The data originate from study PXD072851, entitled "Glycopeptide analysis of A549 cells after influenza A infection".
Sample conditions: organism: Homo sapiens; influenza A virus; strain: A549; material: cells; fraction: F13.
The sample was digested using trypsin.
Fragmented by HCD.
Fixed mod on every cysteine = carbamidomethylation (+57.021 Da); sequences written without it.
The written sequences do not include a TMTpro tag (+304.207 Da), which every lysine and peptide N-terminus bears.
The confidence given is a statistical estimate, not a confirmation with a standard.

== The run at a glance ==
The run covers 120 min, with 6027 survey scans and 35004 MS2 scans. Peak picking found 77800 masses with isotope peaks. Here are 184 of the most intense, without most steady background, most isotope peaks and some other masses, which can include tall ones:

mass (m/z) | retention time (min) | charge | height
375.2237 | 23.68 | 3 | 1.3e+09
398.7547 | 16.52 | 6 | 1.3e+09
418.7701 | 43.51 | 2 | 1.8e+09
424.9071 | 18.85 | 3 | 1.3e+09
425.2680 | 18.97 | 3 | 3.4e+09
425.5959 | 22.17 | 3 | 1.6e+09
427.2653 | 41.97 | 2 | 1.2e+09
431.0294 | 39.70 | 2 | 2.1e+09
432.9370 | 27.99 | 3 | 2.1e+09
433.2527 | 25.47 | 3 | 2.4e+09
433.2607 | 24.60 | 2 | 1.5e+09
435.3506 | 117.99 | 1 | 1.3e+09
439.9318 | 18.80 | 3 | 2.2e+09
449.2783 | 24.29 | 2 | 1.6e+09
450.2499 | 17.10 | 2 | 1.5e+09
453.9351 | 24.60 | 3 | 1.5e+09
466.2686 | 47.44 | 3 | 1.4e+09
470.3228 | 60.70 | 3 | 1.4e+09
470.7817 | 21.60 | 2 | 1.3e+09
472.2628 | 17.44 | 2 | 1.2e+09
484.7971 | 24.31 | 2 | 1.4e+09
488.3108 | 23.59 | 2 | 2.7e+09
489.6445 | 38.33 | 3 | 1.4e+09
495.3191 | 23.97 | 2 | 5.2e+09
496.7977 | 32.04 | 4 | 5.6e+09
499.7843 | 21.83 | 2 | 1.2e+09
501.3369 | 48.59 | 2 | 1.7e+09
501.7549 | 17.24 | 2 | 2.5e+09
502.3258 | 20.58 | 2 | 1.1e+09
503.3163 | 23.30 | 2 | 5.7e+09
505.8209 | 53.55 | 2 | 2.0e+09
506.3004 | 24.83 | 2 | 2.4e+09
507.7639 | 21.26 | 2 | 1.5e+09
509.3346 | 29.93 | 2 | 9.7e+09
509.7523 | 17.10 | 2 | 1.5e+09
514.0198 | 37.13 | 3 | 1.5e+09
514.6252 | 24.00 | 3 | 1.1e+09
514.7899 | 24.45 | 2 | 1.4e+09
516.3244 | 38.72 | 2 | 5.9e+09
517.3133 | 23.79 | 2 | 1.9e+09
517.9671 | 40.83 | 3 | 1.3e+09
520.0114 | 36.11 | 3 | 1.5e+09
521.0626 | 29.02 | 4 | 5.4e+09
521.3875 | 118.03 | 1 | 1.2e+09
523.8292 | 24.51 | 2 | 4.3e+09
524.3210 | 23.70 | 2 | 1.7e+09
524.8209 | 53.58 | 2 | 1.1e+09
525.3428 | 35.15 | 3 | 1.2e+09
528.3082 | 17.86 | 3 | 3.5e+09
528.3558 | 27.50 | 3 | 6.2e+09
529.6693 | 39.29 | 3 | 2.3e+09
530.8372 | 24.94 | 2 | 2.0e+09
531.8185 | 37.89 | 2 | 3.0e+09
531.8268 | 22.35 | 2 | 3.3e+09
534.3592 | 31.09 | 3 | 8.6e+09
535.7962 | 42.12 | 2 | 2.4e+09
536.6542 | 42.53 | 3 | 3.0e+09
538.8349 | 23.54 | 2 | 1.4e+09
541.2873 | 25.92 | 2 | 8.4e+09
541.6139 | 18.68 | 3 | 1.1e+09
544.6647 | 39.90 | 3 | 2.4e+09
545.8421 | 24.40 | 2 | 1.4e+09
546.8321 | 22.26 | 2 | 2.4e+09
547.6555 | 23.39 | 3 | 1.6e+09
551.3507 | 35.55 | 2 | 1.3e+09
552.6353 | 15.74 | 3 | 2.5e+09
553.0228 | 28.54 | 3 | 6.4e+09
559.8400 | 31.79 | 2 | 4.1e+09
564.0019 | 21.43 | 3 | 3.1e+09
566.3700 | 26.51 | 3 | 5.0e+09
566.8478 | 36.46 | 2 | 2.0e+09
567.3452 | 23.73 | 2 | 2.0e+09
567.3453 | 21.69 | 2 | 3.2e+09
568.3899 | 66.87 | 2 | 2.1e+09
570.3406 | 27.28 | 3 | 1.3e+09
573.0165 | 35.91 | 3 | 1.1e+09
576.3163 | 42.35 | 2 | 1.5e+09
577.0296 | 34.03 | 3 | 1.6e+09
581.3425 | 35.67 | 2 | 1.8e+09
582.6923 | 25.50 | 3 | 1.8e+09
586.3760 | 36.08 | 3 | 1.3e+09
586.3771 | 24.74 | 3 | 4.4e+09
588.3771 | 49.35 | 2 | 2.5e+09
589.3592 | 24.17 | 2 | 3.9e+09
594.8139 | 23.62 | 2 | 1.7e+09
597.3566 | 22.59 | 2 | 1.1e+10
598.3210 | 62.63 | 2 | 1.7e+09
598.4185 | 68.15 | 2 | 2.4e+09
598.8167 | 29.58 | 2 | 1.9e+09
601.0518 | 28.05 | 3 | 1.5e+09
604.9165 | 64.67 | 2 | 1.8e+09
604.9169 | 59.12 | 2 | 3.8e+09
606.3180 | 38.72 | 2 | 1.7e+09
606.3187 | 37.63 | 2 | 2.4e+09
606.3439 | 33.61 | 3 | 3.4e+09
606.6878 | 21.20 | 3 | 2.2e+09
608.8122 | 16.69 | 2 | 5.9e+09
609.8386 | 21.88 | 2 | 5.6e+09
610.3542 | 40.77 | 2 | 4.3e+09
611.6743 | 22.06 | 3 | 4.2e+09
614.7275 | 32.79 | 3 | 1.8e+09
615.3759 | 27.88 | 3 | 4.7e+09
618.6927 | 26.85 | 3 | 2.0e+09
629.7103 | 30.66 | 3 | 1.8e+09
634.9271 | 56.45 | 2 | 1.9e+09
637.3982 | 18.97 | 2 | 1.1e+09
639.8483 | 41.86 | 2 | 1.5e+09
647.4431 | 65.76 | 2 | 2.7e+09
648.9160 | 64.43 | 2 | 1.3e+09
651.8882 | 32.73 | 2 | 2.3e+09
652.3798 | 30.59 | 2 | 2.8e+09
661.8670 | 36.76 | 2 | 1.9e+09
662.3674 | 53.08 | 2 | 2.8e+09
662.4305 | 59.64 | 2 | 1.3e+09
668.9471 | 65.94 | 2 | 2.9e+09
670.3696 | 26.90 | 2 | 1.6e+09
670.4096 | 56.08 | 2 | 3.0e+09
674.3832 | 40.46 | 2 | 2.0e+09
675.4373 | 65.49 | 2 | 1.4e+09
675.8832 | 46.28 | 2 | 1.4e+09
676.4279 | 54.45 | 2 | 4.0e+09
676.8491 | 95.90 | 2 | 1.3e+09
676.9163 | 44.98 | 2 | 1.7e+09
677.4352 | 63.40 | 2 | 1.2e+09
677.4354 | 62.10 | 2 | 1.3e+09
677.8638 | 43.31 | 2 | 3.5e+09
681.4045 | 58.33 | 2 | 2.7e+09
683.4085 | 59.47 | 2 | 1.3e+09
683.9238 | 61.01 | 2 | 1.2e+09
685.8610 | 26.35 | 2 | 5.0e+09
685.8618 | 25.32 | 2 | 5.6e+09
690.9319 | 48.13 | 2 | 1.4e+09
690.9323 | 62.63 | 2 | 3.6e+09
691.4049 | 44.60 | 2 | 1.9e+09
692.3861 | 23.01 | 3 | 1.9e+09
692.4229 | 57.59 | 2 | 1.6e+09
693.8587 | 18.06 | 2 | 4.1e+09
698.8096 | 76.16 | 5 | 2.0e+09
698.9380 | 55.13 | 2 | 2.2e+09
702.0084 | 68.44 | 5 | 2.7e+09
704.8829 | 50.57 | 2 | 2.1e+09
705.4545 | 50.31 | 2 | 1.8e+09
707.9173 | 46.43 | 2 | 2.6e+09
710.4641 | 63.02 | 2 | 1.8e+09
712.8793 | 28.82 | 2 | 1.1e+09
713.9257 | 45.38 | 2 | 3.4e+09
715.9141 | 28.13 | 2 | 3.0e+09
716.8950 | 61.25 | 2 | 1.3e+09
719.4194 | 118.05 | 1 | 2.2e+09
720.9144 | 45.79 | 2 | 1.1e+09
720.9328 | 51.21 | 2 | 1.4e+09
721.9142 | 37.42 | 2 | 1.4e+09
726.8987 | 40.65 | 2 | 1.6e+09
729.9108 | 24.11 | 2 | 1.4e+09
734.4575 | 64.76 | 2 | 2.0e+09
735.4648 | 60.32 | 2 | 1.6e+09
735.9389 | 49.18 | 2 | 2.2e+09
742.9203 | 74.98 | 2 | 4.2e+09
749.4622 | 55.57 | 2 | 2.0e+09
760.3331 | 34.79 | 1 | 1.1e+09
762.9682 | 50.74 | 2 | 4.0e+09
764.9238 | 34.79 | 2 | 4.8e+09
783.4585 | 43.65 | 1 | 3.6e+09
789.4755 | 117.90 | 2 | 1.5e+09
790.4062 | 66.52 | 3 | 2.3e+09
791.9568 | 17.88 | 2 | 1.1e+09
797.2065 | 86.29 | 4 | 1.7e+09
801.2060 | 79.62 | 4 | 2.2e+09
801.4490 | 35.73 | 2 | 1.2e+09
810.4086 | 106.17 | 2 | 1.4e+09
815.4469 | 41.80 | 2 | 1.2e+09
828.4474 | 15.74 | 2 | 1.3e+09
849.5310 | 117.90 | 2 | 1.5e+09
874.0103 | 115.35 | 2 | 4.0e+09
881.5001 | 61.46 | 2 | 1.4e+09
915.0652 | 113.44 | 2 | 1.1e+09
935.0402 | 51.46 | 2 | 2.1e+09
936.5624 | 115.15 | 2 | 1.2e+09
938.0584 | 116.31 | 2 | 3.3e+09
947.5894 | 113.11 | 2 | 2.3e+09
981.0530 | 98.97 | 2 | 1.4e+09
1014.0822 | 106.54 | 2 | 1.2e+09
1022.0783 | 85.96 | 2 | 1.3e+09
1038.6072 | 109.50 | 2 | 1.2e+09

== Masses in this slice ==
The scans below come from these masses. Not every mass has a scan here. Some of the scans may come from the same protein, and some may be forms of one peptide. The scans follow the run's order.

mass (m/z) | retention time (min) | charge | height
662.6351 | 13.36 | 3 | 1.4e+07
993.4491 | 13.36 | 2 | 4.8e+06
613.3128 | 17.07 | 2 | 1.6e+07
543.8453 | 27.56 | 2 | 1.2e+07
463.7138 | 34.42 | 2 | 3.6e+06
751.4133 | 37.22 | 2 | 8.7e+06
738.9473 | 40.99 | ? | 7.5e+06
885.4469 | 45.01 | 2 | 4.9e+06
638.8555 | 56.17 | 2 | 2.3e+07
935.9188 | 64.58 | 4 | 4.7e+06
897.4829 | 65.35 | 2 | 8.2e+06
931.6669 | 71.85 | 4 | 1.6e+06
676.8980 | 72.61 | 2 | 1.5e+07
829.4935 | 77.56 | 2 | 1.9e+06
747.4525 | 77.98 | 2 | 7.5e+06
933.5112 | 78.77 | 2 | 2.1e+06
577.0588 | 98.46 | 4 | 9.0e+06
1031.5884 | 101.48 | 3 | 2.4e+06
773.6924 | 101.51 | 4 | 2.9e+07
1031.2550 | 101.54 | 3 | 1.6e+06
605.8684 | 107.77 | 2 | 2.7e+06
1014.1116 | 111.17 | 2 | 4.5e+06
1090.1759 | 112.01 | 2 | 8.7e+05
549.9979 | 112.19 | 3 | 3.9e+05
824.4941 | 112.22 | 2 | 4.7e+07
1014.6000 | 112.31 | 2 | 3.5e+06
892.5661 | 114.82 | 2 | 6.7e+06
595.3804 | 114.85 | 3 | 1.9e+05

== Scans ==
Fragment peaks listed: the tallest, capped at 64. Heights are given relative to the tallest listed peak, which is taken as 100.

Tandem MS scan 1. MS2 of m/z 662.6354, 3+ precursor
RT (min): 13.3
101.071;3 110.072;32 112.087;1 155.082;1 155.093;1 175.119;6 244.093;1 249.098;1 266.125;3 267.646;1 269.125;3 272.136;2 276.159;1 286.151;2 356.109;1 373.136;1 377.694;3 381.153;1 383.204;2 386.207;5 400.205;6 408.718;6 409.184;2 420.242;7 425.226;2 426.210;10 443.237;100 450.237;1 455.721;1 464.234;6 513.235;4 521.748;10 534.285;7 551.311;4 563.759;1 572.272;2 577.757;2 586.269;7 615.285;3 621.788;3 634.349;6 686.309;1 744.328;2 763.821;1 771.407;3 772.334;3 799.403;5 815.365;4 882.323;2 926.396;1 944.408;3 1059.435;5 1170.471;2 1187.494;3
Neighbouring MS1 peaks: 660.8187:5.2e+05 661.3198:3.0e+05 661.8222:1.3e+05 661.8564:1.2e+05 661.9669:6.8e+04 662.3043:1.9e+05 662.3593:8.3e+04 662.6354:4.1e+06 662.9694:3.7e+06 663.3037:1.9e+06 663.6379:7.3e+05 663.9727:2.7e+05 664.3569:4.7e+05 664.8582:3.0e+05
Best hit: DNQHQDEAEGDPGNR
How sure: 99%
Assignments: 101.071 Q immonium | 110.072 H immonium | 112.087 R-NH3 immonium | 155.082 PG internal | 175.119 y1 | 244.093 QD internal | 266.125 QH internal | 269.125 PGN internal | 272.136 y2-NH3 | 373.136 QDE internal | 381.153 HQD internal | 400.205 b4 2+ | 420.242 b1 | 425.226 y4-H2O | 426.210 y4-NH3 | 443.237 y4 | 455.721 b5-NH3 2+ | 464.234 b5 2+ | 513.235 b6-NH3 2+ | 521.748 b6 2+ | 534.285 b2 | 577.757 b7-NH3 2+ | 586.269 b7 2+ | 615.285 y6 | 621.788 b8 2+ | 634.349 a3 | 686.309 b9 2+ | 744.328 y7 | 763.821 b11-NH3 2+ | 771.407 a4 | 772.334 b11 2+ | 799.403 b4 | 815.365 y8 | 926.396 y9-H2O | 944.408 y9 | 1059.435 y10 | 1170.471 y11-NH3 | 1187.494 y11

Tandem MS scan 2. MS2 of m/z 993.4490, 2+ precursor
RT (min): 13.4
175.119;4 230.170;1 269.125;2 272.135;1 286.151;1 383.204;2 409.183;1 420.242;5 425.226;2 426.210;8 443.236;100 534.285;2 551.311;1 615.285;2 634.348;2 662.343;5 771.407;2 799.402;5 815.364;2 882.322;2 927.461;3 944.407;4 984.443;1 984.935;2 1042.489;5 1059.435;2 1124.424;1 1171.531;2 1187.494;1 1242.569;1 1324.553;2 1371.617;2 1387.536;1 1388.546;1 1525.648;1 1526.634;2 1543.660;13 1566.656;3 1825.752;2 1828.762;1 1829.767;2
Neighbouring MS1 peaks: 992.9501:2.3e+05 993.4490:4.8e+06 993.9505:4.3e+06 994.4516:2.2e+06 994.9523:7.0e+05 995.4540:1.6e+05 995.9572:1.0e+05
The same neutral mass as scan 1, in a different charge state and at about the same time. Recurring here: that scan's b4, y1, y4, y6, y8, y9, y10 and y11.
Best hit: DNQHQDEAEGDPGNR
How sure: 99%
Assignments: 175.119 y1 | 269.125 PGN internal | 272.135 y2-NH3 | 420.242 b1 | 425.226 y4-H2O | 426.210 y4-NH3 | 443.236 y4 | 534.285 b2 | 615.285 y6 | 634.348 a3 | 662.343 b3 | 771.407 a4 | 799.402 b4 | 815.364 y8 | 927.461 b5 | 944.407 y9 | 984.443 precursor-H2O 2+ | 984.935 precursor-NH3 2+ | 1042.489 b6 | 1059.435 y10 | 1171.531 b7 | 1187.494 y11 | 1242.569 b8 | 1324.553 y12 | 1371.617 b9 | 1525.648 b11-H2O | 1526.634 b11-NH3 | 1543.660 b11 | 1566.656 y14

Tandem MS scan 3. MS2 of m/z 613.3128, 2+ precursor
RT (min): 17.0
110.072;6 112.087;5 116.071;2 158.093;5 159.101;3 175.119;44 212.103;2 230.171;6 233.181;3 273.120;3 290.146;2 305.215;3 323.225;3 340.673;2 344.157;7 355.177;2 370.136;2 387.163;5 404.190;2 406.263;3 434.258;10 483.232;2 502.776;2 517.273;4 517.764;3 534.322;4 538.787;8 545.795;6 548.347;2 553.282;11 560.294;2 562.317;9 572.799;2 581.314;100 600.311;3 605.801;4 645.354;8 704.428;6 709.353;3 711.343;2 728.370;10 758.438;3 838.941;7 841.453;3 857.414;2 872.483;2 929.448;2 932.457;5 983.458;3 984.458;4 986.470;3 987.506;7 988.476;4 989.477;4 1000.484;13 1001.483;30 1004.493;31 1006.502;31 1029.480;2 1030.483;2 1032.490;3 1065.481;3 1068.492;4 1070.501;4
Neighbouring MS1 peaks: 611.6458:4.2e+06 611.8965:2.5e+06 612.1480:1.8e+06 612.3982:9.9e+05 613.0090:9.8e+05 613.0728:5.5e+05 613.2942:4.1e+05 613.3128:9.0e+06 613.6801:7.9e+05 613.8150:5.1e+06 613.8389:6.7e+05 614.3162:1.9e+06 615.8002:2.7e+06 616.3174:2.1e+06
Best hit: EQM[+15.9949]INDR
How sure: 99%
Assignments: 112.087 R-NH3 immonium | 158.093 y1-NH3 | 175.119 y1 | 273.120 y2-NH3 | 290.146 y2 | 305.215 intact tag | 387.163 y3-NH3 | 404.190 y3 | 406.263 a1 | 434.258 b1 | 517.273 y4 | 534.322 a2 | 562.317 b2 | 581.314 precursor-CH4SO 2+ | 600.311 y5-CH4SO | 645.354 b3-CH4SO | 709.353 b3 | 728.370 y6-CH4SO | 758.438 b4-CH4SO | 872.483 b5-CH4SO | 987.506 b6-CH4SO

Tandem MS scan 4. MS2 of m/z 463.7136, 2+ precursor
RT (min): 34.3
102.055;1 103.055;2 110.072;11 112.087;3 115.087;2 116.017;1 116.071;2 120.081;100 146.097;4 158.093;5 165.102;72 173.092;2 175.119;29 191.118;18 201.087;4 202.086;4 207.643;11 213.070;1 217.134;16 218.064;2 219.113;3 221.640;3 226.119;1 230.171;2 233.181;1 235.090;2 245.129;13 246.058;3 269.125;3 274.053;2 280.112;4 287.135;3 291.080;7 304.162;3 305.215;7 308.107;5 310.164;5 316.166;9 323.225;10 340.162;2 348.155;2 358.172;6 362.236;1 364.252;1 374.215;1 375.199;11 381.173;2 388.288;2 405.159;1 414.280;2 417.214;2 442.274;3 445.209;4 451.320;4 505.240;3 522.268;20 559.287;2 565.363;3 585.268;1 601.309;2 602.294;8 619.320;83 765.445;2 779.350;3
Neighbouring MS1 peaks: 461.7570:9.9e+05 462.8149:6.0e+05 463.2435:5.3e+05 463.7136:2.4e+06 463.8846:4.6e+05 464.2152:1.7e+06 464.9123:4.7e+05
Best hit: no peptide assigned

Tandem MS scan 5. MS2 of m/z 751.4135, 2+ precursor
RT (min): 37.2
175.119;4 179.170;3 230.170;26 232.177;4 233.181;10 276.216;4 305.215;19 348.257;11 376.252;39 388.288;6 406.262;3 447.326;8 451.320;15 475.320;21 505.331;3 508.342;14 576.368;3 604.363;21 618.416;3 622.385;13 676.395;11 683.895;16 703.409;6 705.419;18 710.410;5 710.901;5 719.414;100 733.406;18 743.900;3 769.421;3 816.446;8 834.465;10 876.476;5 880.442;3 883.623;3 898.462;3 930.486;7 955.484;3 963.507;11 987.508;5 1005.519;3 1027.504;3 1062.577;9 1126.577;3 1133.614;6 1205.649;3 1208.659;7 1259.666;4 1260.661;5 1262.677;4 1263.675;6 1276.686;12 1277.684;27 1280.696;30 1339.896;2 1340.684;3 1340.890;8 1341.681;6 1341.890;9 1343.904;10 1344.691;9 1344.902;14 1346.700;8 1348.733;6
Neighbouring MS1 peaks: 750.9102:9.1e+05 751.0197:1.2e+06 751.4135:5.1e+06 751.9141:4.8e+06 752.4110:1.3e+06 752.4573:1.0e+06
Best hit: AVEEM[+15.9949]NGK
How sure: 99%
Assignments: 305.215 intact tag | 348.257 a1 | 376.252 b1 | 447.326 a2 | 451.320 y1 | 475.320 b2 | 508.342 y2 | 576.368 a3 | 604.363 b3 | 622.385 y3 | 705.419 y4-CH4SO | 719.414 precursor-CH4SO 2+ | 733.406 b4 | 769.421 y4 | 816.446 b5-CH4SO | 834.465 y5-CH4SO | 880.442 b5 | 898.462 y5 | 930.486 b6-CH4SO | 963.507 y6-CH4SO | 987.508 b7-CH4SO | 1027.504 y6 | 1062.577 y7-CH4SO | 1126.577 y7

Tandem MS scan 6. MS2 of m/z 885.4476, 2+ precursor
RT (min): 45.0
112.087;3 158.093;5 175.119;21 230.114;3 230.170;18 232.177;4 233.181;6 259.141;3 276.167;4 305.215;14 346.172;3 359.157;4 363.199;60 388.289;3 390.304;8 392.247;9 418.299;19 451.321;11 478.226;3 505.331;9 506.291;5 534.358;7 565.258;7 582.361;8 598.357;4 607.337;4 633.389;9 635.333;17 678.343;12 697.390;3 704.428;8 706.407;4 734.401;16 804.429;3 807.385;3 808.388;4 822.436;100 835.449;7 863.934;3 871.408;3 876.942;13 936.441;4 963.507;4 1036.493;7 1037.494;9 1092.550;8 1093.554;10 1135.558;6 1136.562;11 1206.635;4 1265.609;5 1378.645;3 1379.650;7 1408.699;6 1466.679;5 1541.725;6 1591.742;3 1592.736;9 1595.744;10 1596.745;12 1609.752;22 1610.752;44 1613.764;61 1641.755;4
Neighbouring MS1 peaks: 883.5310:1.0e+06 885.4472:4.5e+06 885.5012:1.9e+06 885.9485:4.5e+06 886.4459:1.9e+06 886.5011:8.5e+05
Best hit: SNEVTQEISDSTR
How sure: 99%
Assignments: 112.087 R-NH3 immonium | 158.093 y1-NH3 | 175.119 y1 | 259.141 y2-NH3 | 276.167 y2 | 305.215 intact tag | 346.172 y3-NH3 | 359.157 TQE internal | 363.199 y3 | 392.247 b1 | 478.226 y4 | 506.291 b2 | 565.258 y5 | 607.337 a3 | 635.333 b3 | 678.343 y6 | 706.407 a4 | 734.401 b4 | 807.385 y7 | 835.449 b5 | 963.507 b6 | 1036.493 y9 | 1092.550 b7 | 1093.554 b7 M+1 | 1135.558 y10 | 1378.645 y12

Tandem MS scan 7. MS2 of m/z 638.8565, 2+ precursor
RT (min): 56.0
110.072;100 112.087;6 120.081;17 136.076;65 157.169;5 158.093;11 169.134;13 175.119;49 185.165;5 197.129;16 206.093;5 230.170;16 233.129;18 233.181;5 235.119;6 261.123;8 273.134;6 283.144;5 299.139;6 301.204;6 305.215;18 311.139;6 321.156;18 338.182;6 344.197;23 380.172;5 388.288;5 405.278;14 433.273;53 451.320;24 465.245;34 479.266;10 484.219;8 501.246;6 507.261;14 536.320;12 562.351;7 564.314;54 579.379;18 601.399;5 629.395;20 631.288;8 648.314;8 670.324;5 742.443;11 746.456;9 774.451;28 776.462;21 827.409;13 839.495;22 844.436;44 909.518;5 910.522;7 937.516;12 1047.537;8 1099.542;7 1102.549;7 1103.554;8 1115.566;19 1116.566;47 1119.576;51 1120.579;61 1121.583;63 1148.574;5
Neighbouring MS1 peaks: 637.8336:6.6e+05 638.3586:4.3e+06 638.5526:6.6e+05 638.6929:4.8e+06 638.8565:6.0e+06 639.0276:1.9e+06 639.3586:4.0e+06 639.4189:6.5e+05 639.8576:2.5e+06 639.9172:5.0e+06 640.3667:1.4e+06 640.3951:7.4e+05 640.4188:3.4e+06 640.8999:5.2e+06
Best hit: QPVFYYR
How sure: 99%
Assignments: 112.087 R-NH3 immonium | 120.081 F immonium | 136.076 Y immonium | 158.093 y1-NH3 | 175.119 y1 | 305.215 intact tag | 321.156 y2-NH3 | 338.182 y2 | 344.197 PVF internal | 405.278 a1 | 433.273 b1 | 484.219 y3-NH3 | 501.246 y3 | 507.261 PVFY internal | 601.399 a3 | 629.395 b3 | 631.288 y4-NH3 | 648.314 y4 | 670.324 PVFYY internal | 776.462 b4 | 827.409 y6-NH3 | 844.436 y6

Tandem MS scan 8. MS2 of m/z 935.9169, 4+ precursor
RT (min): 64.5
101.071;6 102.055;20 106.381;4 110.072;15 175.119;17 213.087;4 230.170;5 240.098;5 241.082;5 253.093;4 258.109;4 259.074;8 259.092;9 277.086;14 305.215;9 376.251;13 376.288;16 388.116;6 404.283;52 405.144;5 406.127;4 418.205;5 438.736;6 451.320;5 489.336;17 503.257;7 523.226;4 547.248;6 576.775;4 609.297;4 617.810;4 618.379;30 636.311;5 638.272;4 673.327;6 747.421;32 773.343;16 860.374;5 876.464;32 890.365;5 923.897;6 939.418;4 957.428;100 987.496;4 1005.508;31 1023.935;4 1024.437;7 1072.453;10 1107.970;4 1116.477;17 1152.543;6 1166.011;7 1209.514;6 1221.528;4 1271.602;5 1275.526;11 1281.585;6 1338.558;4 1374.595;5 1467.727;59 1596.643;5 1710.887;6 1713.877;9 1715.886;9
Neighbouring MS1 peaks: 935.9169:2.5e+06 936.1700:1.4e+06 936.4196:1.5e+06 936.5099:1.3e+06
Best hit: ALEEEEM[+15.9949]EQVGQAEHLEEEHDPSPEEQDR with an M+1 precursor
How sure: 90%
Other candidates: ALEEEEM[+15.9949]EQ[+0.9840]VGQAEHLEEEHDPSPEEQDR - 10%
Assignments for the leading candidate: 101.071 Q immonium | 102.055 E immonium | 110.072 H immonium | 175.119 y1 | 213.087 DP internal | 240.098 EQ-H2O internal | 241.082 EE-H2O internal | 253.093 HD internal | 258.109 EQ internal | 259.074 EM[+15.9949]-H2O internal | 259.092 EE internal | 277.086 EM[+15.9949] internal | 305.215 intact tag | 376.251 b1 | 388.116 EEM[+15.9949]-H2O internal | 405.144 M[+15.9949]EQ internal | 406.127 EEM[+15.9949] internal | 418.205 y3 | 489.336 b2 | 547.248 y4 | 618.379 b3 | 747.421 b4 | 773.343 y6 | 860.374 y7 | 876.464 b5 | 923.897 y15 2+ | 939.418 y8-H2O | 957.428 y8 | 987.496 b6-H2O | 1005.508 b6 | 1023.935 y17 2+ | 1024.437 y17 2+ M+1 | 1072.453 y9 | 1107.970 y19-NH3 2+ | 1116.477 y19 2+ | 1152.543 b7 | 1166.011 y20 2+ | 1209.514 y10 | 1221.528 y21-NH3 2+ | 1281.585 b8 | 1338.558 y11 | 1596.643 y13

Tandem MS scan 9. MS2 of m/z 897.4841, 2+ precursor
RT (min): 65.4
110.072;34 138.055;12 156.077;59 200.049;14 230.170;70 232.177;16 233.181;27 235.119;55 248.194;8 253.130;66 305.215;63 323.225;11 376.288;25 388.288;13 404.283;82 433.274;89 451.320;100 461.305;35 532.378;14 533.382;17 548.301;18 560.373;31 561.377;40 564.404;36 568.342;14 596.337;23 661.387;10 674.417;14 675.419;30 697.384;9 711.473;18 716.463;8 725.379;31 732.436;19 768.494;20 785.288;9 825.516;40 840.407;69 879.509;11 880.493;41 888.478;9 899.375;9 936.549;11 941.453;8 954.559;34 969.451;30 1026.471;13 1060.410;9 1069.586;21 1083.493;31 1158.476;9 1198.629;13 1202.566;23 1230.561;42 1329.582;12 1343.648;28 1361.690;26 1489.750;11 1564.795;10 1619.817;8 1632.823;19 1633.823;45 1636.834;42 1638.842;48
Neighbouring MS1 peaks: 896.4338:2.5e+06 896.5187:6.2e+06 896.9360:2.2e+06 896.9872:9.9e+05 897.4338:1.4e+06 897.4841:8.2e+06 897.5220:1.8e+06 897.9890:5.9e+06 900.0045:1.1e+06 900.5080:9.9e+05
Best hit: QYEDEGGFLK
How sure: 99%
Assignments: 305.215 intact tag | 433.274 b1 | 451.320 y1 | 564.404 y2 | 568.342 a2 | 596.337 b2 | 697.384 a3 | 711.473 y3 | 725.379 b3 | 768.494 y4 | 825.516 y5 | 840.407 b4 | 888.478 precursor-H2O 2+ | 936.549 y6-H2O | 941.453 a5 | 954.559 y6 | 969.451 b5 | 1026.471 b6 | 1069.586 y7 | 1083.493 b7 | 1198.629 y8 | 1202.566 a8 | 1230.561 b8 | 1343.648 b9 | 1361.690 y9

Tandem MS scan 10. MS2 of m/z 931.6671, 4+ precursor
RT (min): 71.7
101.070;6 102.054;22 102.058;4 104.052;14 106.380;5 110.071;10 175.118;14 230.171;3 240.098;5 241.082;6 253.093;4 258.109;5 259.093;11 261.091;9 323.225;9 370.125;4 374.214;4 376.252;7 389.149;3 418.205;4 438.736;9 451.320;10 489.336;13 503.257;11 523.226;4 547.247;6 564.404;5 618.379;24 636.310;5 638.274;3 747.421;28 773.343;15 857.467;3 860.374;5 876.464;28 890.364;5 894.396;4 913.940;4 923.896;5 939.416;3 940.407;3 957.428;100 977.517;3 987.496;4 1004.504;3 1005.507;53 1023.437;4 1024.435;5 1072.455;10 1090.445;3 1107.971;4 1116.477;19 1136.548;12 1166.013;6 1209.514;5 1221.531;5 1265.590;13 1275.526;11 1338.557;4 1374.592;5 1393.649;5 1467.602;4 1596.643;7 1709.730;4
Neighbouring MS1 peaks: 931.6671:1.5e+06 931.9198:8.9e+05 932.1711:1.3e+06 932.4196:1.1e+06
Best hit: ALEEEEMEQVGQAEHLEEEHDPSPEEQDR
How sure: 99%
Assignments: 101.070 Q immonium | 102.054 E immonium | 104.052 M immonium | 110.071 H immonium | 175.118 y1 | 240.098 EQ-H2O internal | 241.082 EE-H2O internal | 253.093 HD internal | 258.109 EQ internal | 259.093 EE internal | 261.091 EM internal | 376.252 b1 | 389.149 MEQ internal | 418.205 y3 | 489.336 b2 | 547.247 y4 | 618.379 b3 | 747.421 b4 | 773.343 y6 | 860.374 y7 | 876.464 b5 | 923.896 y15 2+ | 939.416 y8-H2O | 940.407 y8-NH3 | 957.428 y8 | 977.517 a6 | 987.496 b6-H2O | 1005.507 b6 | 1072.455 y9 | 1107.971 y19-NH3 2+ | 1116.477 y19 2+ | 1136.548 b7 | 1166.013 y20 2+ | 1209.514 y10 | 1221.531 y21-NH3 2+ | 1265.590 b8 | 1338.557 y11 | 1393.649 b9 | 1467.602 y12 | 1596.643 y13 | 1709.730 y14

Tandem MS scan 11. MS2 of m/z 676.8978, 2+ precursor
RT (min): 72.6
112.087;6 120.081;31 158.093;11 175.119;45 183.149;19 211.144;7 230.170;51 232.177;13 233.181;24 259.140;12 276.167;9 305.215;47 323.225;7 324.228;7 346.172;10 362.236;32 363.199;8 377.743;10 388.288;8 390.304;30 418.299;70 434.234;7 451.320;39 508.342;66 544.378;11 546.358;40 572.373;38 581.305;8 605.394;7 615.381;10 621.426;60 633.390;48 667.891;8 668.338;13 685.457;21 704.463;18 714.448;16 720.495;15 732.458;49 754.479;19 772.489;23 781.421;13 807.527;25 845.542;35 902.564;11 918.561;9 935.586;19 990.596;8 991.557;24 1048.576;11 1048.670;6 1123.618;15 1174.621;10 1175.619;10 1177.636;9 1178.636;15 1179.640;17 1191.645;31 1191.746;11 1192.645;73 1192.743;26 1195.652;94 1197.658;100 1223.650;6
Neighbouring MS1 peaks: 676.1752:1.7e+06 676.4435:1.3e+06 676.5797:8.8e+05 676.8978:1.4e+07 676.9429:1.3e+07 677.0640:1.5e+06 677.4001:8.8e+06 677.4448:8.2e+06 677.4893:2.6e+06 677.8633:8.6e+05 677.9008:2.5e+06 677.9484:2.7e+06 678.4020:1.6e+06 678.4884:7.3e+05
Best hit: GPILSFASTR
How sure: 99%
Assignments: 112.087 R-NH3 immonium | 120.081 F immonium | 158.093 y1-NH3 | 175.119 y1 | 259.140 y2-NH3 | 276.167 y2 | 305.215 intact tag | 324.228 PIL internal | 346.172 y3-NH3 | 362.236 b1 | 363.199 y3 | 434.234 y4 | 544.378 a3 | 572.373 b3 | 581.305 y5 | 667.891 precursor-H2O 2+ | 668.338 y6 | 685.457 b4 | 754.479 b5-H2O | 772.489 b5 | 781.421 y7 | 990.596 b7 | 991.557 y9
Looks chimeric with: LQSVLGK/2 at m/z 676.94, with 451.320 y1 | 508.342 y2 | 546.358 b2 | 621.426 y3 | 633.390 b3 | 720.495 y4 | 732.458 b4 | 807.527 y5 | 845.542 b5 | 902.564 b6 | 935.586 y6

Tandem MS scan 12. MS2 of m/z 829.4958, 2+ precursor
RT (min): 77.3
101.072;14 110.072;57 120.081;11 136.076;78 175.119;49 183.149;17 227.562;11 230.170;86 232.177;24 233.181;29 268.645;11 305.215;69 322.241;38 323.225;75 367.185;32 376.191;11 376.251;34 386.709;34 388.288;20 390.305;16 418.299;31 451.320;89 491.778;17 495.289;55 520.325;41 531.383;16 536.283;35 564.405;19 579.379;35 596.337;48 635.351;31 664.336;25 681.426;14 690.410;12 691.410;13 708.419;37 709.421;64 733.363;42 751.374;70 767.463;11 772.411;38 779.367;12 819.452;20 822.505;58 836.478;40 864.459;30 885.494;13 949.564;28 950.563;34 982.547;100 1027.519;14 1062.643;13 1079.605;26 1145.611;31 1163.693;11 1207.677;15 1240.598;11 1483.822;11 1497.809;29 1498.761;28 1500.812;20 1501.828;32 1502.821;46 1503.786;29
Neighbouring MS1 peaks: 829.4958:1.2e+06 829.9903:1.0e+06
Best hit: YQLLQQEK
How sure: 25%
Other candidates: YLQLQQEK - 25%; YLQLQEQK - 5%
Assignments for the leading candidate: 101.072 Q immonium | 136.076 Y immonium | 305.215 intact tag | 451.320 y1 | 596.337 b2 | 681.426 a3 | 690.410 y3-H2O | 691.410 b3-H2O | 708.419 y3 | 709.421 b3 | 819.452 y4-NH3 | 822.505 b4 | 836.478 y4 | 949.564 y5 | 950.563 b5 | 1062.643 y6

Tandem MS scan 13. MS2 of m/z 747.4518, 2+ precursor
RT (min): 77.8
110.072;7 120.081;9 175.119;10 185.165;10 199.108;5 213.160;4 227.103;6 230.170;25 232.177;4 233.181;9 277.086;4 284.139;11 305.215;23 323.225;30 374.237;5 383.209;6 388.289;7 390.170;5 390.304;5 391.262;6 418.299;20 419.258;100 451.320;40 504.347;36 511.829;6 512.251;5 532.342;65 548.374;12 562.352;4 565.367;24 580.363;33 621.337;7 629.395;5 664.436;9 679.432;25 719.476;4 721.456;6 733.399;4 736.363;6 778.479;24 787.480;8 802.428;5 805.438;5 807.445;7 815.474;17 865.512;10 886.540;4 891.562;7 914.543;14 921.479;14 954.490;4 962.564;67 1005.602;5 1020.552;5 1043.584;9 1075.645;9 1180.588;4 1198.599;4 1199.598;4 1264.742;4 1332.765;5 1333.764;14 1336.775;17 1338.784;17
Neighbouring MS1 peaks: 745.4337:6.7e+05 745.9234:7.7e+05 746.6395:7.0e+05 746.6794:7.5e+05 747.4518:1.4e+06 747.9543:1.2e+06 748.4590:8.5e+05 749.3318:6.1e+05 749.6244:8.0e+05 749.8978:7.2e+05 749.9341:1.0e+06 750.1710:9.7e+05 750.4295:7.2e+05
Best hit: NLPWVEK
How sure: 98%
Assignments: 284.139 PW internal | 305.215 intact tag | 383.209 PWV internal | 391.262 a1 | 419.258 b1 | 451.320 y1 | 504.347 a2 | 512.251 PWVE internal | 532.342 b2 | 562.352 y2-H2O | 580.363 y2 | 629.395 b3 | 679.432 y3 | 787.480 a4 | 815.474 b4 | 865.512 y4 | 914.543 b5 | 962.564 y5 | 1043.584 b6 | 1075.645 y6

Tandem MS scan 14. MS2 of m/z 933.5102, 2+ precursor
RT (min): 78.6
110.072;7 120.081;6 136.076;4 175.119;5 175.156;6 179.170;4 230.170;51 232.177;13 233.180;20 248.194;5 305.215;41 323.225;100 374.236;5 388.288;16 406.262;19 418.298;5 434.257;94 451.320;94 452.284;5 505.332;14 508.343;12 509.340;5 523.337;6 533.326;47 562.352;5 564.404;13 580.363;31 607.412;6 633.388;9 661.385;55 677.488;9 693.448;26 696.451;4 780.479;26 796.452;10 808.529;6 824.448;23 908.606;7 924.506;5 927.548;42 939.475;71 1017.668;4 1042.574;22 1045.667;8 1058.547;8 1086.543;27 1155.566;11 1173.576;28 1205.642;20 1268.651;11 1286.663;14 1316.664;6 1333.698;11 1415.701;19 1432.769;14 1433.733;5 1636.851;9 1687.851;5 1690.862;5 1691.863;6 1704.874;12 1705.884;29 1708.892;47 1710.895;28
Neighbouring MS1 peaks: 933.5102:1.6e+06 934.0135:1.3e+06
Best hit: EVQYDFSLEK
How sure: 99%
Assignments: 120.081 F immonium | 136.076 Y immonium | 305.215 intact tag | 406.262 a1 | 434.257 b1 | 451.320 y1 | 505.332 a2 | 533.326 b2 | 562.352 y2-H2O | 580.363 y2 | 633.388 a3 | 661.385 b3 | 693.448 y3 | 780.479 y4 | 796.452 a4 | 824.448 b4 | 924.506 precursor-H2O 2+ | 927.548 y5 | 939.475 b5 | 1042.574 y6 | 1058.547 a6 | 1086.543 b6 | 1155.566 b7-H2O | 1173.576 b7 | 1205.642 y7 | 1268.651 b8-H2O | 1286.663 b8 | 1316.664 y8-NH3 | 1333.698 y8 | 1415.701 b9 | 1432.769 y9

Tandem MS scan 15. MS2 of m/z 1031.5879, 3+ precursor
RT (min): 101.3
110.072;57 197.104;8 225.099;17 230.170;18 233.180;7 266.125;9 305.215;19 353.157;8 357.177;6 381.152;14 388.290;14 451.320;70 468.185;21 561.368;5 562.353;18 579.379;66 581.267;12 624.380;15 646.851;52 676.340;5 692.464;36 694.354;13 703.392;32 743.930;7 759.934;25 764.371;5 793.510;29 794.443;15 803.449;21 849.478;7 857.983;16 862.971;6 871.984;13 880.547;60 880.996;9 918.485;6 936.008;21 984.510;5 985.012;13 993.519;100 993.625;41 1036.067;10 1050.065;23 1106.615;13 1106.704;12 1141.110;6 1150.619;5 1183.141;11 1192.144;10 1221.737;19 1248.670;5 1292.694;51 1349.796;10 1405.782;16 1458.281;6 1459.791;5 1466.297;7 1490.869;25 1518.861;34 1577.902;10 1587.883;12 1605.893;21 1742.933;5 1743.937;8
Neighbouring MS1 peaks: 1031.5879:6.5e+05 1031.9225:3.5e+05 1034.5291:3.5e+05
Best hit: YRPQTLNDLISHQDILSTIQK with an M+1 precursor
How sure: 99%
Assignments: 110.072 H immonium | 197.104 SH-CO internal | 225.099 SH internal | 266.125 HQ internal | 305.215 intact tag | 353.157 SHQ internal | 357.177 QDI internal | 381.152 HQD internal | 451.320 y1 | 468.185 SHQD internal | 561.368 y2-H2O | 562.353 y2-NH3 | 579.379 y2 | 624.380 b2 | 646.851 b8 2+ | 692.464 y3 | 703.392 b9 2+ | 743.930 y10 2+ | 759.934 b10 2+ | 793.510 y4 | 794.443 b11-H2O 2+ | 803.449 b11 2+ | 862.971 b12-H2O 2+ | 871.984 b12 2+ | 880.547 y5 | 936.008 b13 2+ | 984.510 b14-H2O 2+ | 985.012 b14-NH3 2+ | 993.519 b14 2+ | 993.625 y6 | 1050.065 b15 2+ | 1106.615 b16 2+ | 1106.704 y7 | 1141.110 b17-H2O 2+ | 1192.144 b18-NH3 2+ | 1221.737 y8 | 1248.670 b19-NH3 2+ | 1292.694 b8 | 1349.796 y9 | 1405.782 b9 | 1490.869 a10 | 1518.861 b10 | 1577.902 a11 | 1587.883 b11-H2O | 1605.893 b11

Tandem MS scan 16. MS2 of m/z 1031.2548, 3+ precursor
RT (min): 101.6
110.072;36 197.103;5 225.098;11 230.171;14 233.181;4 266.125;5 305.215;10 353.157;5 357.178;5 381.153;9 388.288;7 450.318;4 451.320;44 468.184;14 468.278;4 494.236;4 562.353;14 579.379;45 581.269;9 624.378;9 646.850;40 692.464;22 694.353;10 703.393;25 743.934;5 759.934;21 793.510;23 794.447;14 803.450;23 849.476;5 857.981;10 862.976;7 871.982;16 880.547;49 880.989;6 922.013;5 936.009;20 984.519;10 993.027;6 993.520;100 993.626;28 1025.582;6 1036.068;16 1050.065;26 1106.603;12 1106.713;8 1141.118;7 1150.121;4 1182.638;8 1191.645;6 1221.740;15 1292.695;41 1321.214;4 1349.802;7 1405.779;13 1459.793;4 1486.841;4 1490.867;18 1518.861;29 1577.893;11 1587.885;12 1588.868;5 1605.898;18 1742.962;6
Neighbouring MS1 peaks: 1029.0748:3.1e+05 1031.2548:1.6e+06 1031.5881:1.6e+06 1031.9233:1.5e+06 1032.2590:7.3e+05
Best hit: YRPQTLNDLISHQDILSTIQK
How sure: 99%
Assignments: 110.072 H immonium | 197.103 SH-CO internal | 225.098 SH internal | 266.125 HQ internal | 305.215 intact tag | 353.157 SHQ internal | 357.178 QDI internal | 381.153 HQD internal | 451.320 y1 | 468.184 SHQD internal | 468.278 b1 | 494.236 HQDI internal | 562.353 y2-NH3 | 579.379 y2 | 624.378 b2 | 646.850 b8 2+ | 692.464 y3 | 703.393 b9 2+ | 743.934 y10 2+ | 759.934 b10 2+ | 793.510 y4 | 794.447 b11-H2O 2+ | 803.450 b11 2+ | 862.976 b12-H2O 2+ | 871.982 b12 2+ | 880.547 y5 | 936.009 b13 2+ | 984.519 b14-H2O 2+ | 993.520 b14 2+ | 993.626 y6 | 1025.582 precursor-NH3 3+ | 1050.065 b15 2+ | 1106.603 b16 2+ | 1106.713 y7 | 1141.118 b17-H2O 2+ | 1150.121 b17 2+ | 1191.645 b18-H2O 2+ | 1221.740 y8 | 1292.695 b8 | 1321.214 b20 2+ | 1349.802 y9 | 1405.779 b9 | 1490.867 a10 | 1518.861 b10 | 1577.893 a11 | 1587.885 b11-H2O | 1588.868 b11-NH3 | 1605.898 b11 | 1742.962 b12

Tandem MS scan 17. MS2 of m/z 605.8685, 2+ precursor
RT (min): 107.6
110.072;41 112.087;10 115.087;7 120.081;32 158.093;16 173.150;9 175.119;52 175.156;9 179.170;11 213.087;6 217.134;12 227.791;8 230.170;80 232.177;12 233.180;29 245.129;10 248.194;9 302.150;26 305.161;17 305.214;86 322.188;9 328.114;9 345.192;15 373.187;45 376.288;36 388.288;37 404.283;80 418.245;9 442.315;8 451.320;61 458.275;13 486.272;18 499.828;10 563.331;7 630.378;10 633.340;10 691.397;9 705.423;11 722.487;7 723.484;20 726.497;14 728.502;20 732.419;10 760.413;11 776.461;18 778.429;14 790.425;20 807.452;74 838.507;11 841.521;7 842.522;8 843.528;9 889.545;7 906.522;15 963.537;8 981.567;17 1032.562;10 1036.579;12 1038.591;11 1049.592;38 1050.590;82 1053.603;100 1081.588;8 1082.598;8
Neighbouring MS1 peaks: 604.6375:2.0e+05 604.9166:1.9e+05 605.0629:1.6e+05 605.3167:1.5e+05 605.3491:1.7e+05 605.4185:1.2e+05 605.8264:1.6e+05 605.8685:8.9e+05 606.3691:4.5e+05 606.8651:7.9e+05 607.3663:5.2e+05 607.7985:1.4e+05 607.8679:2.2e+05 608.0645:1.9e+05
Best hit: VPFGALFR
How sure: 99%
Assignments: 112.087 R-NH3 immonium | 120.081 F immonium | 158.093 y1-NH3 | 175.119 y1 | 302.150 PFG internal | 305.161 y2-NH3 | 305.214 intact tag | 322.188 y2 | 373.187 PFGA internal | 376.288 a1 | 404.283 b1 | 418.245 y3-NH3 | 486.272 PFGAL internal | 563.331 y5 | 633.340 PFGALF internal | 705.423 b4 | 776.461 b5 | 790.425 y7-NH3 | 807.452 y7 | 889.545 b6

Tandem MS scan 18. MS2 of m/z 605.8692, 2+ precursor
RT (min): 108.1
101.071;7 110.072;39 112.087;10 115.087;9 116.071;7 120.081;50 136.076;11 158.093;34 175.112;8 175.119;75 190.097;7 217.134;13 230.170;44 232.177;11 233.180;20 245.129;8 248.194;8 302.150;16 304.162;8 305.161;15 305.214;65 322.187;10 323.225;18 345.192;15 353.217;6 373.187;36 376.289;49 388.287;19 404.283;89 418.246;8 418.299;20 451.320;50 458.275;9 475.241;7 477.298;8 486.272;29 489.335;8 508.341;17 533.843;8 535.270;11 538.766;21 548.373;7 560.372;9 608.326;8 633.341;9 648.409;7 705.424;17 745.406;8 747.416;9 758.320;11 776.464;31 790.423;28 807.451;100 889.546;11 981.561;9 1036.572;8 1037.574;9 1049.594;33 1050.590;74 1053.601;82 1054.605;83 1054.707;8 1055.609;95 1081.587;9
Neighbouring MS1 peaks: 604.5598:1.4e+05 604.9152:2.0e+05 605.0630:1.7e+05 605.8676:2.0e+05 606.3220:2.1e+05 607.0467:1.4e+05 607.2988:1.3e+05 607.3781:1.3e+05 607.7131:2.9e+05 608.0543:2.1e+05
Same precursor as scan 17. The peaks in common include scan 17's b1, b4, b5, b6, y1, y2 and y7.
Best hit: VPFGALFR
How sure: 99%
Assignments: 112.087 R-NH3 immonium | 120.081 F immonium | 158.093 y1-NH3 | 175.119 y1 | 302.150 PFG internal | 305.161 y2-NH3 | 305.214 intact tag | 322.187 y2 | 373.187 PFGA internal | 376.289 a1 | 404.283 b1 | 418.246 y3-NH3 | 486.272 PFGAL internal | 633.341 PFGALF internal | 648.409 b3 | 705.424 b4 | 776.464 b5 | 790.423 y7-NH3 | 807.451 y7 | 889.546 b6

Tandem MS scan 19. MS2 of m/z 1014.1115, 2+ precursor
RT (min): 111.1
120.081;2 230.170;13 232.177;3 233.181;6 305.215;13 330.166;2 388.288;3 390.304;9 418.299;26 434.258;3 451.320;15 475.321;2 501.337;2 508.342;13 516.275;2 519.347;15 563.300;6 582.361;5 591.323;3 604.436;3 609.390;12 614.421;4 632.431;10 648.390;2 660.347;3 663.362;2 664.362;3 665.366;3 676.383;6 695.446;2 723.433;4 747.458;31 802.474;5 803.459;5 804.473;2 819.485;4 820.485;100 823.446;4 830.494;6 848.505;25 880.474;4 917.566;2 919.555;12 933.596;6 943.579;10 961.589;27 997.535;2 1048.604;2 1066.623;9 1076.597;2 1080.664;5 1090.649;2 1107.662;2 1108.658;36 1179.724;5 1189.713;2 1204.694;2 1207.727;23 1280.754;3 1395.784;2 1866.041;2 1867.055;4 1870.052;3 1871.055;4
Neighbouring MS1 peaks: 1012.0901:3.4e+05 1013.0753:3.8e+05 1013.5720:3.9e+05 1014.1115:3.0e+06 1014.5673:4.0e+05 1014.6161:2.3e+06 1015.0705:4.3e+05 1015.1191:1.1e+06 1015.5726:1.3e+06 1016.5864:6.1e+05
Best hit: LTLDTIFVPNTGK
How sure: 99%
Assignments: 120.081 F immonium | 305.215 intact tag | 330.166 TLD internal | 390.304 a1 | 418.299 b1 | 451.320 y1 | 501.337 b2-H2O | 508.342 y2 | 519.347 b2 | 604.436 a3 | 609.390 y3 | 614.421 b3-H2O | 632.431 b3 | 723.433 y4 | 747.458 b4 | 802.474 y5-H2O | 803.459 y5-NH3 | 820.485 y5 | 830.494 b5-H2O | 848.505 b5 | 919.555 y6 | 933.596 a6 | 943.579 b6-H2O | 961.589 b6 | 1048.604 y7-H2O | 1066.623 y7 | 1080.664 a7 | 1090.649 b7-H2O | 1108.658 b7 | 1189.713 b8-H2O | 1207.727 b8 | 1280.754 y9 | 1395.784 y10

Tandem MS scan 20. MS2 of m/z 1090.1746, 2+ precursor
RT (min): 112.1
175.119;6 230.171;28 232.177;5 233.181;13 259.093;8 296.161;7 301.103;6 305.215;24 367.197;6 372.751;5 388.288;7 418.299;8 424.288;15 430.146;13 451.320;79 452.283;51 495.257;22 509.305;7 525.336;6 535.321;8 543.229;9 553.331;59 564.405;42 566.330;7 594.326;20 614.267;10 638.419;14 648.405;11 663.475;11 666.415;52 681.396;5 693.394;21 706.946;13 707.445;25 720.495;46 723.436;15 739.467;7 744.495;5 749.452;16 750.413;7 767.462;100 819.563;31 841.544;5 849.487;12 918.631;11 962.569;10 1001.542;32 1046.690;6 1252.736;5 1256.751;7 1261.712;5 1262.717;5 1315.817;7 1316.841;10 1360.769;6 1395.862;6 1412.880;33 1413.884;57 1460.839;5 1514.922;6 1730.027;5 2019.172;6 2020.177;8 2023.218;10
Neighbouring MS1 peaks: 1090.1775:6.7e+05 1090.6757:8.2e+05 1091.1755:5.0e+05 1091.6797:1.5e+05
Best hit: FTITPPTAQVVGVLK
How sure: 99%
Assignments: 296.161 TPP internal | 305.215 intact tag | 367.197 PPTA internal | 424.288 a1 | 451.320 y1 | 452.283 b1 | 495.257 PPTAQ internal | 525.336 a2 | 535.321 b2-H2O | 553.331 b2 | 564.405 y2 | 594.326 PPTAQV internal | 638.419 a3 | 648.405 b3-H2O | 663.475 y3 | 666.415 b3 | 706.946 y11 2+ | 720.495 y4 | 739.467 a4 | 749.452 b4-H2O | 767.462 b4 | 819.563 y5 | 918.631 y6 | 1046.690 y7 | 1261.712 b9 | 1262.717 b9 M+1 | 1315.817 y10 | 1360.769 b10 | 1395.862 y11-NH3 | 1412.880 y11 | 1413.884 y11 M+1

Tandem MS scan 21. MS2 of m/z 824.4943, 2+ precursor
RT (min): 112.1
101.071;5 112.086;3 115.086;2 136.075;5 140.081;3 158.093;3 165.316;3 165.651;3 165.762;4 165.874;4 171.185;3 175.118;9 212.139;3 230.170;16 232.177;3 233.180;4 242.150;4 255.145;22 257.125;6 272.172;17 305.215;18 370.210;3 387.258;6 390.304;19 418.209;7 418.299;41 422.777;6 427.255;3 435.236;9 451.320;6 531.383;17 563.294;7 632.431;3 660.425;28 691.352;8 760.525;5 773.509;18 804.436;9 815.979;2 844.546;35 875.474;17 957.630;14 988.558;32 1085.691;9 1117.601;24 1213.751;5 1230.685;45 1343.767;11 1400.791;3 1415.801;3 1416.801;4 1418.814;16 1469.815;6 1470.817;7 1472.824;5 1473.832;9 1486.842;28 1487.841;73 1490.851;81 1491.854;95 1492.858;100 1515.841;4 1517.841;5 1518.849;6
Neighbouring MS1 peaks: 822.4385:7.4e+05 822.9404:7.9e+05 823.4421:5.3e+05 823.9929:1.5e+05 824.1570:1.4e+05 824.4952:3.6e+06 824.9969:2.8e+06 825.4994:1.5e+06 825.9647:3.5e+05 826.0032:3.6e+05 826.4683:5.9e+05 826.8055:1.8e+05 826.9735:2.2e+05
Best hit: LLELALQQYPR
How sure: 99%
Assignments: 101.071 Q immonium | 112.086 R-NH3 immonium | 136.075 Y immonium | 158.093 y1-NH3 | 175.118 y1 | 242.150 LQ internal | 255.145 y2-NH3 | 257.125 QQ internal | 272.172 y2 | 305.215 intact tag | 370.210 LQQ internal | 390.304 a1 | 418.209 y3-NH3 | 418.299 b1 | 427.255 LELA internal | 435.236 y3 | 531.383 b2 | 563.294 y4 | 632.431 a3 | 660.425 b3 | 691.352 y5 | 773.509 b4 | 804.436 y6 | 815.979 precursor-NH3 2+ | 844.546 b5 | 875.474 y7 | 957.630 b6 | 988.558 y8 | 1085.691 b7 | 1117.601 y9 | 1213.751 b8 | 1230.685 y10

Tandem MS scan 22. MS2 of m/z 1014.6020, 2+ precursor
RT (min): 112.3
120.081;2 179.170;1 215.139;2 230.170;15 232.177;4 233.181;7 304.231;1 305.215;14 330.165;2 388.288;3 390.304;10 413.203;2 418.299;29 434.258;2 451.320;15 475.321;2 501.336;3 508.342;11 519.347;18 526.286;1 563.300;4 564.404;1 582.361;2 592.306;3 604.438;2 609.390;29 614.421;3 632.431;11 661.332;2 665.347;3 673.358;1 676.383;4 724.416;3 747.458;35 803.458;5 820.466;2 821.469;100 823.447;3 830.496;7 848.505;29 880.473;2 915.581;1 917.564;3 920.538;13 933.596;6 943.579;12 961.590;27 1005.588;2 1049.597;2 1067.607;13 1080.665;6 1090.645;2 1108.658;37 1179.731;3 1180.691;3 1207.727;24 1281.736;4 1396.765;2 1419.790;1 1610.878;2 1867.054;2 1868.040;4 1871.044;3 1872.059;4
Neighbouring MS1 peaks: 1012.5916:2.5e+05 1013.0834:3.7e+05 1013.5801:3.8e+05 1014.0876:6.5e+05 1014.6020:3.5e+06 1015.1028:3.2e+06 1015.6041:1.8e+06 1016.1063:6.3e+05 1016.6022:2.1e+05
Compared with scan 19, this peptide measures about 0.98 Da heavier. Shared peaks include that scan's b4, b5, b6, b7, b8, y1, y2 and y3. Moved by the same mass: scan 19's y4 to 724.416, y5 to 821.469, y6 to 920.538, y7 to 1067.607, y9 to 1281.736.
Best hit: LTLDTIFVPN[+0.9840]TGK
How sure: 99%
Assignments: 120.081 F immonium | 215.139 TL internal | 305.215 intact tag | 330.165 TLD internal | 390.304 a1 | 413.203 VPN[+0.9840]T internal | 418.299 b1 | 451.320 y1 | 501.336 b2-H2O | 508.342 y2 | 519.347 b2 | 604.438 a3 | 609.390 y3 | 614.421 b3-H2O | 632.431 b3 | 724.416 y4 | 747.458 b4 | 803.458 y5-H2O | 821.469 y5 | 830.496 b5-H2O | 848.505 b5 | 920.538 y6 | 933.596 a6 | 943.579 b6-H2O | 961.590 b6 | 1005.588 precursor-H2O 2+ | 1049.597 y7-H2O | 1067.607 y7 | 1080.665 a7 | 1090.645 b7-H2O | 1108.658 b7 | 1179.731 a8 | 1180.691 y8 | 1207.727 b8 | 1281.736 y9 | 1396.765 y10

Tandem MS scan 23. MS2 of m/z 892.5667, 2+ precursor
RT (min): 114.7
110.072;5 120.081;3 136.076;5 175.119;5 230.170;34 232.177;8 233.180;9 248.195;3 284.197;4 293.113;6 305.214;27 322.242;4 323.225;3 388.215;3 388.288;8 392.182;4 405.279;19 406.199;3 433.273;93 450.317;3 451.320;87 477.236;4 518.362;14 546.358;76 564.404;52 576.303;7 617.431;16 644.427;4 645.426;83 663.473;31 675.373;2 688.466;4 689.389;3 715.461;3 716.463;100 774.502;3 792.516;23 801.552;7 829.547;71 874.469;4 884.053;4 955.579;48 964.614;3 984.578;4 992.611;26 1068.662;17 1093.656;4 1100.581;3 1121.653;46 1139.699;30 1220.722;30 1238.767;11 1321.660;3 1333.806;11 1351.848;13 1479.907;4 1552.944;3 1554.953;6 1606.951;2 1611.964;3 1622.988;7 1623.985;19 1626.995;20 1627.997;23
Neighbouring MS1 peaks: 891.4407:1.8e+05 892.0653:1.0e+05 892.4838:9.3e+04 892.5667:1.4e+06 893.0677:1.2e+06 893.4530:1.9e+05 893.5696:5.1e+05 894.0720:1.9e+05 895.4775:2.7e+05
Best hit: QLVAIYEVLK
How sure: 99%
Assignments: 136.076 Y immonium | 284.197 LVA internal | 293.113 YE internal | 305.214 intact tag | 392.182 YEV internal | 405.279 a1 | 406.199 IYE internal | 433.273 b1 | 451.320 y1 | 477.236 AIYE internal | 518.362 a2 | 546.358 b2 | 564.404 y2 | 617.431 a3 | 645.426 b3 | 663.473 y3 | 688.466 a4 | 716.463 b4 | 774.502 y4-H2O | 792.516 y4 | 801.552 a5 | 829.547 b5 | 884.053 precursor-NH3 2+ | 955.579 y5 | 964.614 a6 | 992.611 b6 | 1068.662 y6 | 1093.656 a7 | 1121.653 b7 | 1139.699 y7 | 1220.722 b8 | 1238.767 y8 | 1333.806 b9 | 1351.848 y9

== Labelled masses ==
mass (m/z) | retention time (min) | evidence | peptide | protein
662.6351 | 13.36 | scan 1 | DNQHQDEAEGDPGNR | GOLIM4
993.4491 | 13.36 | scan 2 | DNQHQDEAEGDPGNR | GOLIM4
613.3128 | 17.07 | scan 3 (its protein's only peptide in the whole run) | EQM[+15.9949]INDR | CDC26 (rests on one peptide)
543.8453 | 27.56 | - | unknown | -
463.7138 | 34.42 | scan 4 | unknown | -
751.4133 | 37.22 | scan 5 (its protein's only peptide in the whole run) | AVEEM[+15.9949]NGK | PABPC4 (rests on one peptide)
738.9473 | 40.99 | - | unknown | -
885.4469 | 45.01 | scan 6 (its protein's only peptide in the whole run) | SNEVTQEISDSTR | MAP4K3 (rests on one peptide)
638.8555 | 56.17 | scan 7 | QPVFYYR | DNAJC1
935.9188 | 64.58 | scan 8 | ALEEEEM[+15.9949]EQVGQAEHLEEEHDPSPEEQDR with an M+1 precursor | GOLIM4
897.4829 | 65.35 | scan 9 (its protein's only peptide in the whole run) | QYEDEGGFLK | ERCC5 (rests on one peptide)
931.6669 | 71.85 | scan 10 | ALEEEEMEQVGQAEHLEEEHDPSPEEQDR | GOLIM4
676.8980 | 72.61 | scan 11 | GPILSFASTR | RFC5
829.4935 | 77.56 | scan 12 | YQLLQQEK (only a guess) | -
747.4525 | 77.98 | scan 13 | NLPWVEK | RFC5
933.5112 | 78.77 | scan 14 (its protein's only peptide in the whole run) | EVQYDFSLEK | UBAP1 (rests on one peptide)
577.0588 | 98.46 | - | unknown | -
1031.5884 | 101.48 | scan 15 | YRPQTLNDLISHQDILSTIQK with an M+1 precursor | RFC5
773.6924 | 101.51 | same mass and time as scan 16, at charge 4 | YRPQTLNDLISHQDILSTIQK | RFC5
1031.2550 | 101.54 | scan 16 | YRPQTLNDLISHQDILSTIQK | RFC5
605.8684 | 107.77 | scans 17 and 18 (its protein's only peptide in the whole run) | VPFGALFR | PRXL2C (rests on one peptide)
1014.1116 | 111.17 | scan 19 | LTLDTIFVPNTGK | VDAC3
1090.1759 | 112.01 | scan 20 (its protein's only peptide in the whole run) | FTITPPTAQVVGVLK | CAPZA1 (rests on one peptide)
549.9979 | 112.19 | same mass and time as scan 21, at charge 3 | LLELALQQYPR | DNAJC1
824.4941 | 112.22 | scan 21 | LLELALQQYPR | DNAJC1
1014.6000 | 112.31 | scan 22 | LTLDTIFVPN[+0.9840]TGK | VDAC3
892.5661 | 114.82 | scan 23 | QLVAIYEVLK | DNAJC1
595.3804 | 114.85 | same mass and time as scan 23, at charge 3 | QLVAIYEVLK | DNAJC1

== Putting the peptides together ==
- Scans 1, 2, 8 and 10: 2 peptides of Golgi integral membrane protein 4 (GOLIM4, O00461). These scans cover residues 342-370 and 509-523 of its 696 residues.
- Scans 7, 21 and 23: 3 peptides of DnaJ homolog subfamily C member 1 (DNAJC1, Q96KC8). These scans cover residues 108-117, 138-144 and 504-514 of its 554 residues.
- Scans 11, 13, 15 and 16: 3 peptides of Replication factor C subunit 5 (RFC5, P40937). These scans cover residues 19-46 and 103-112 of its 340 residues.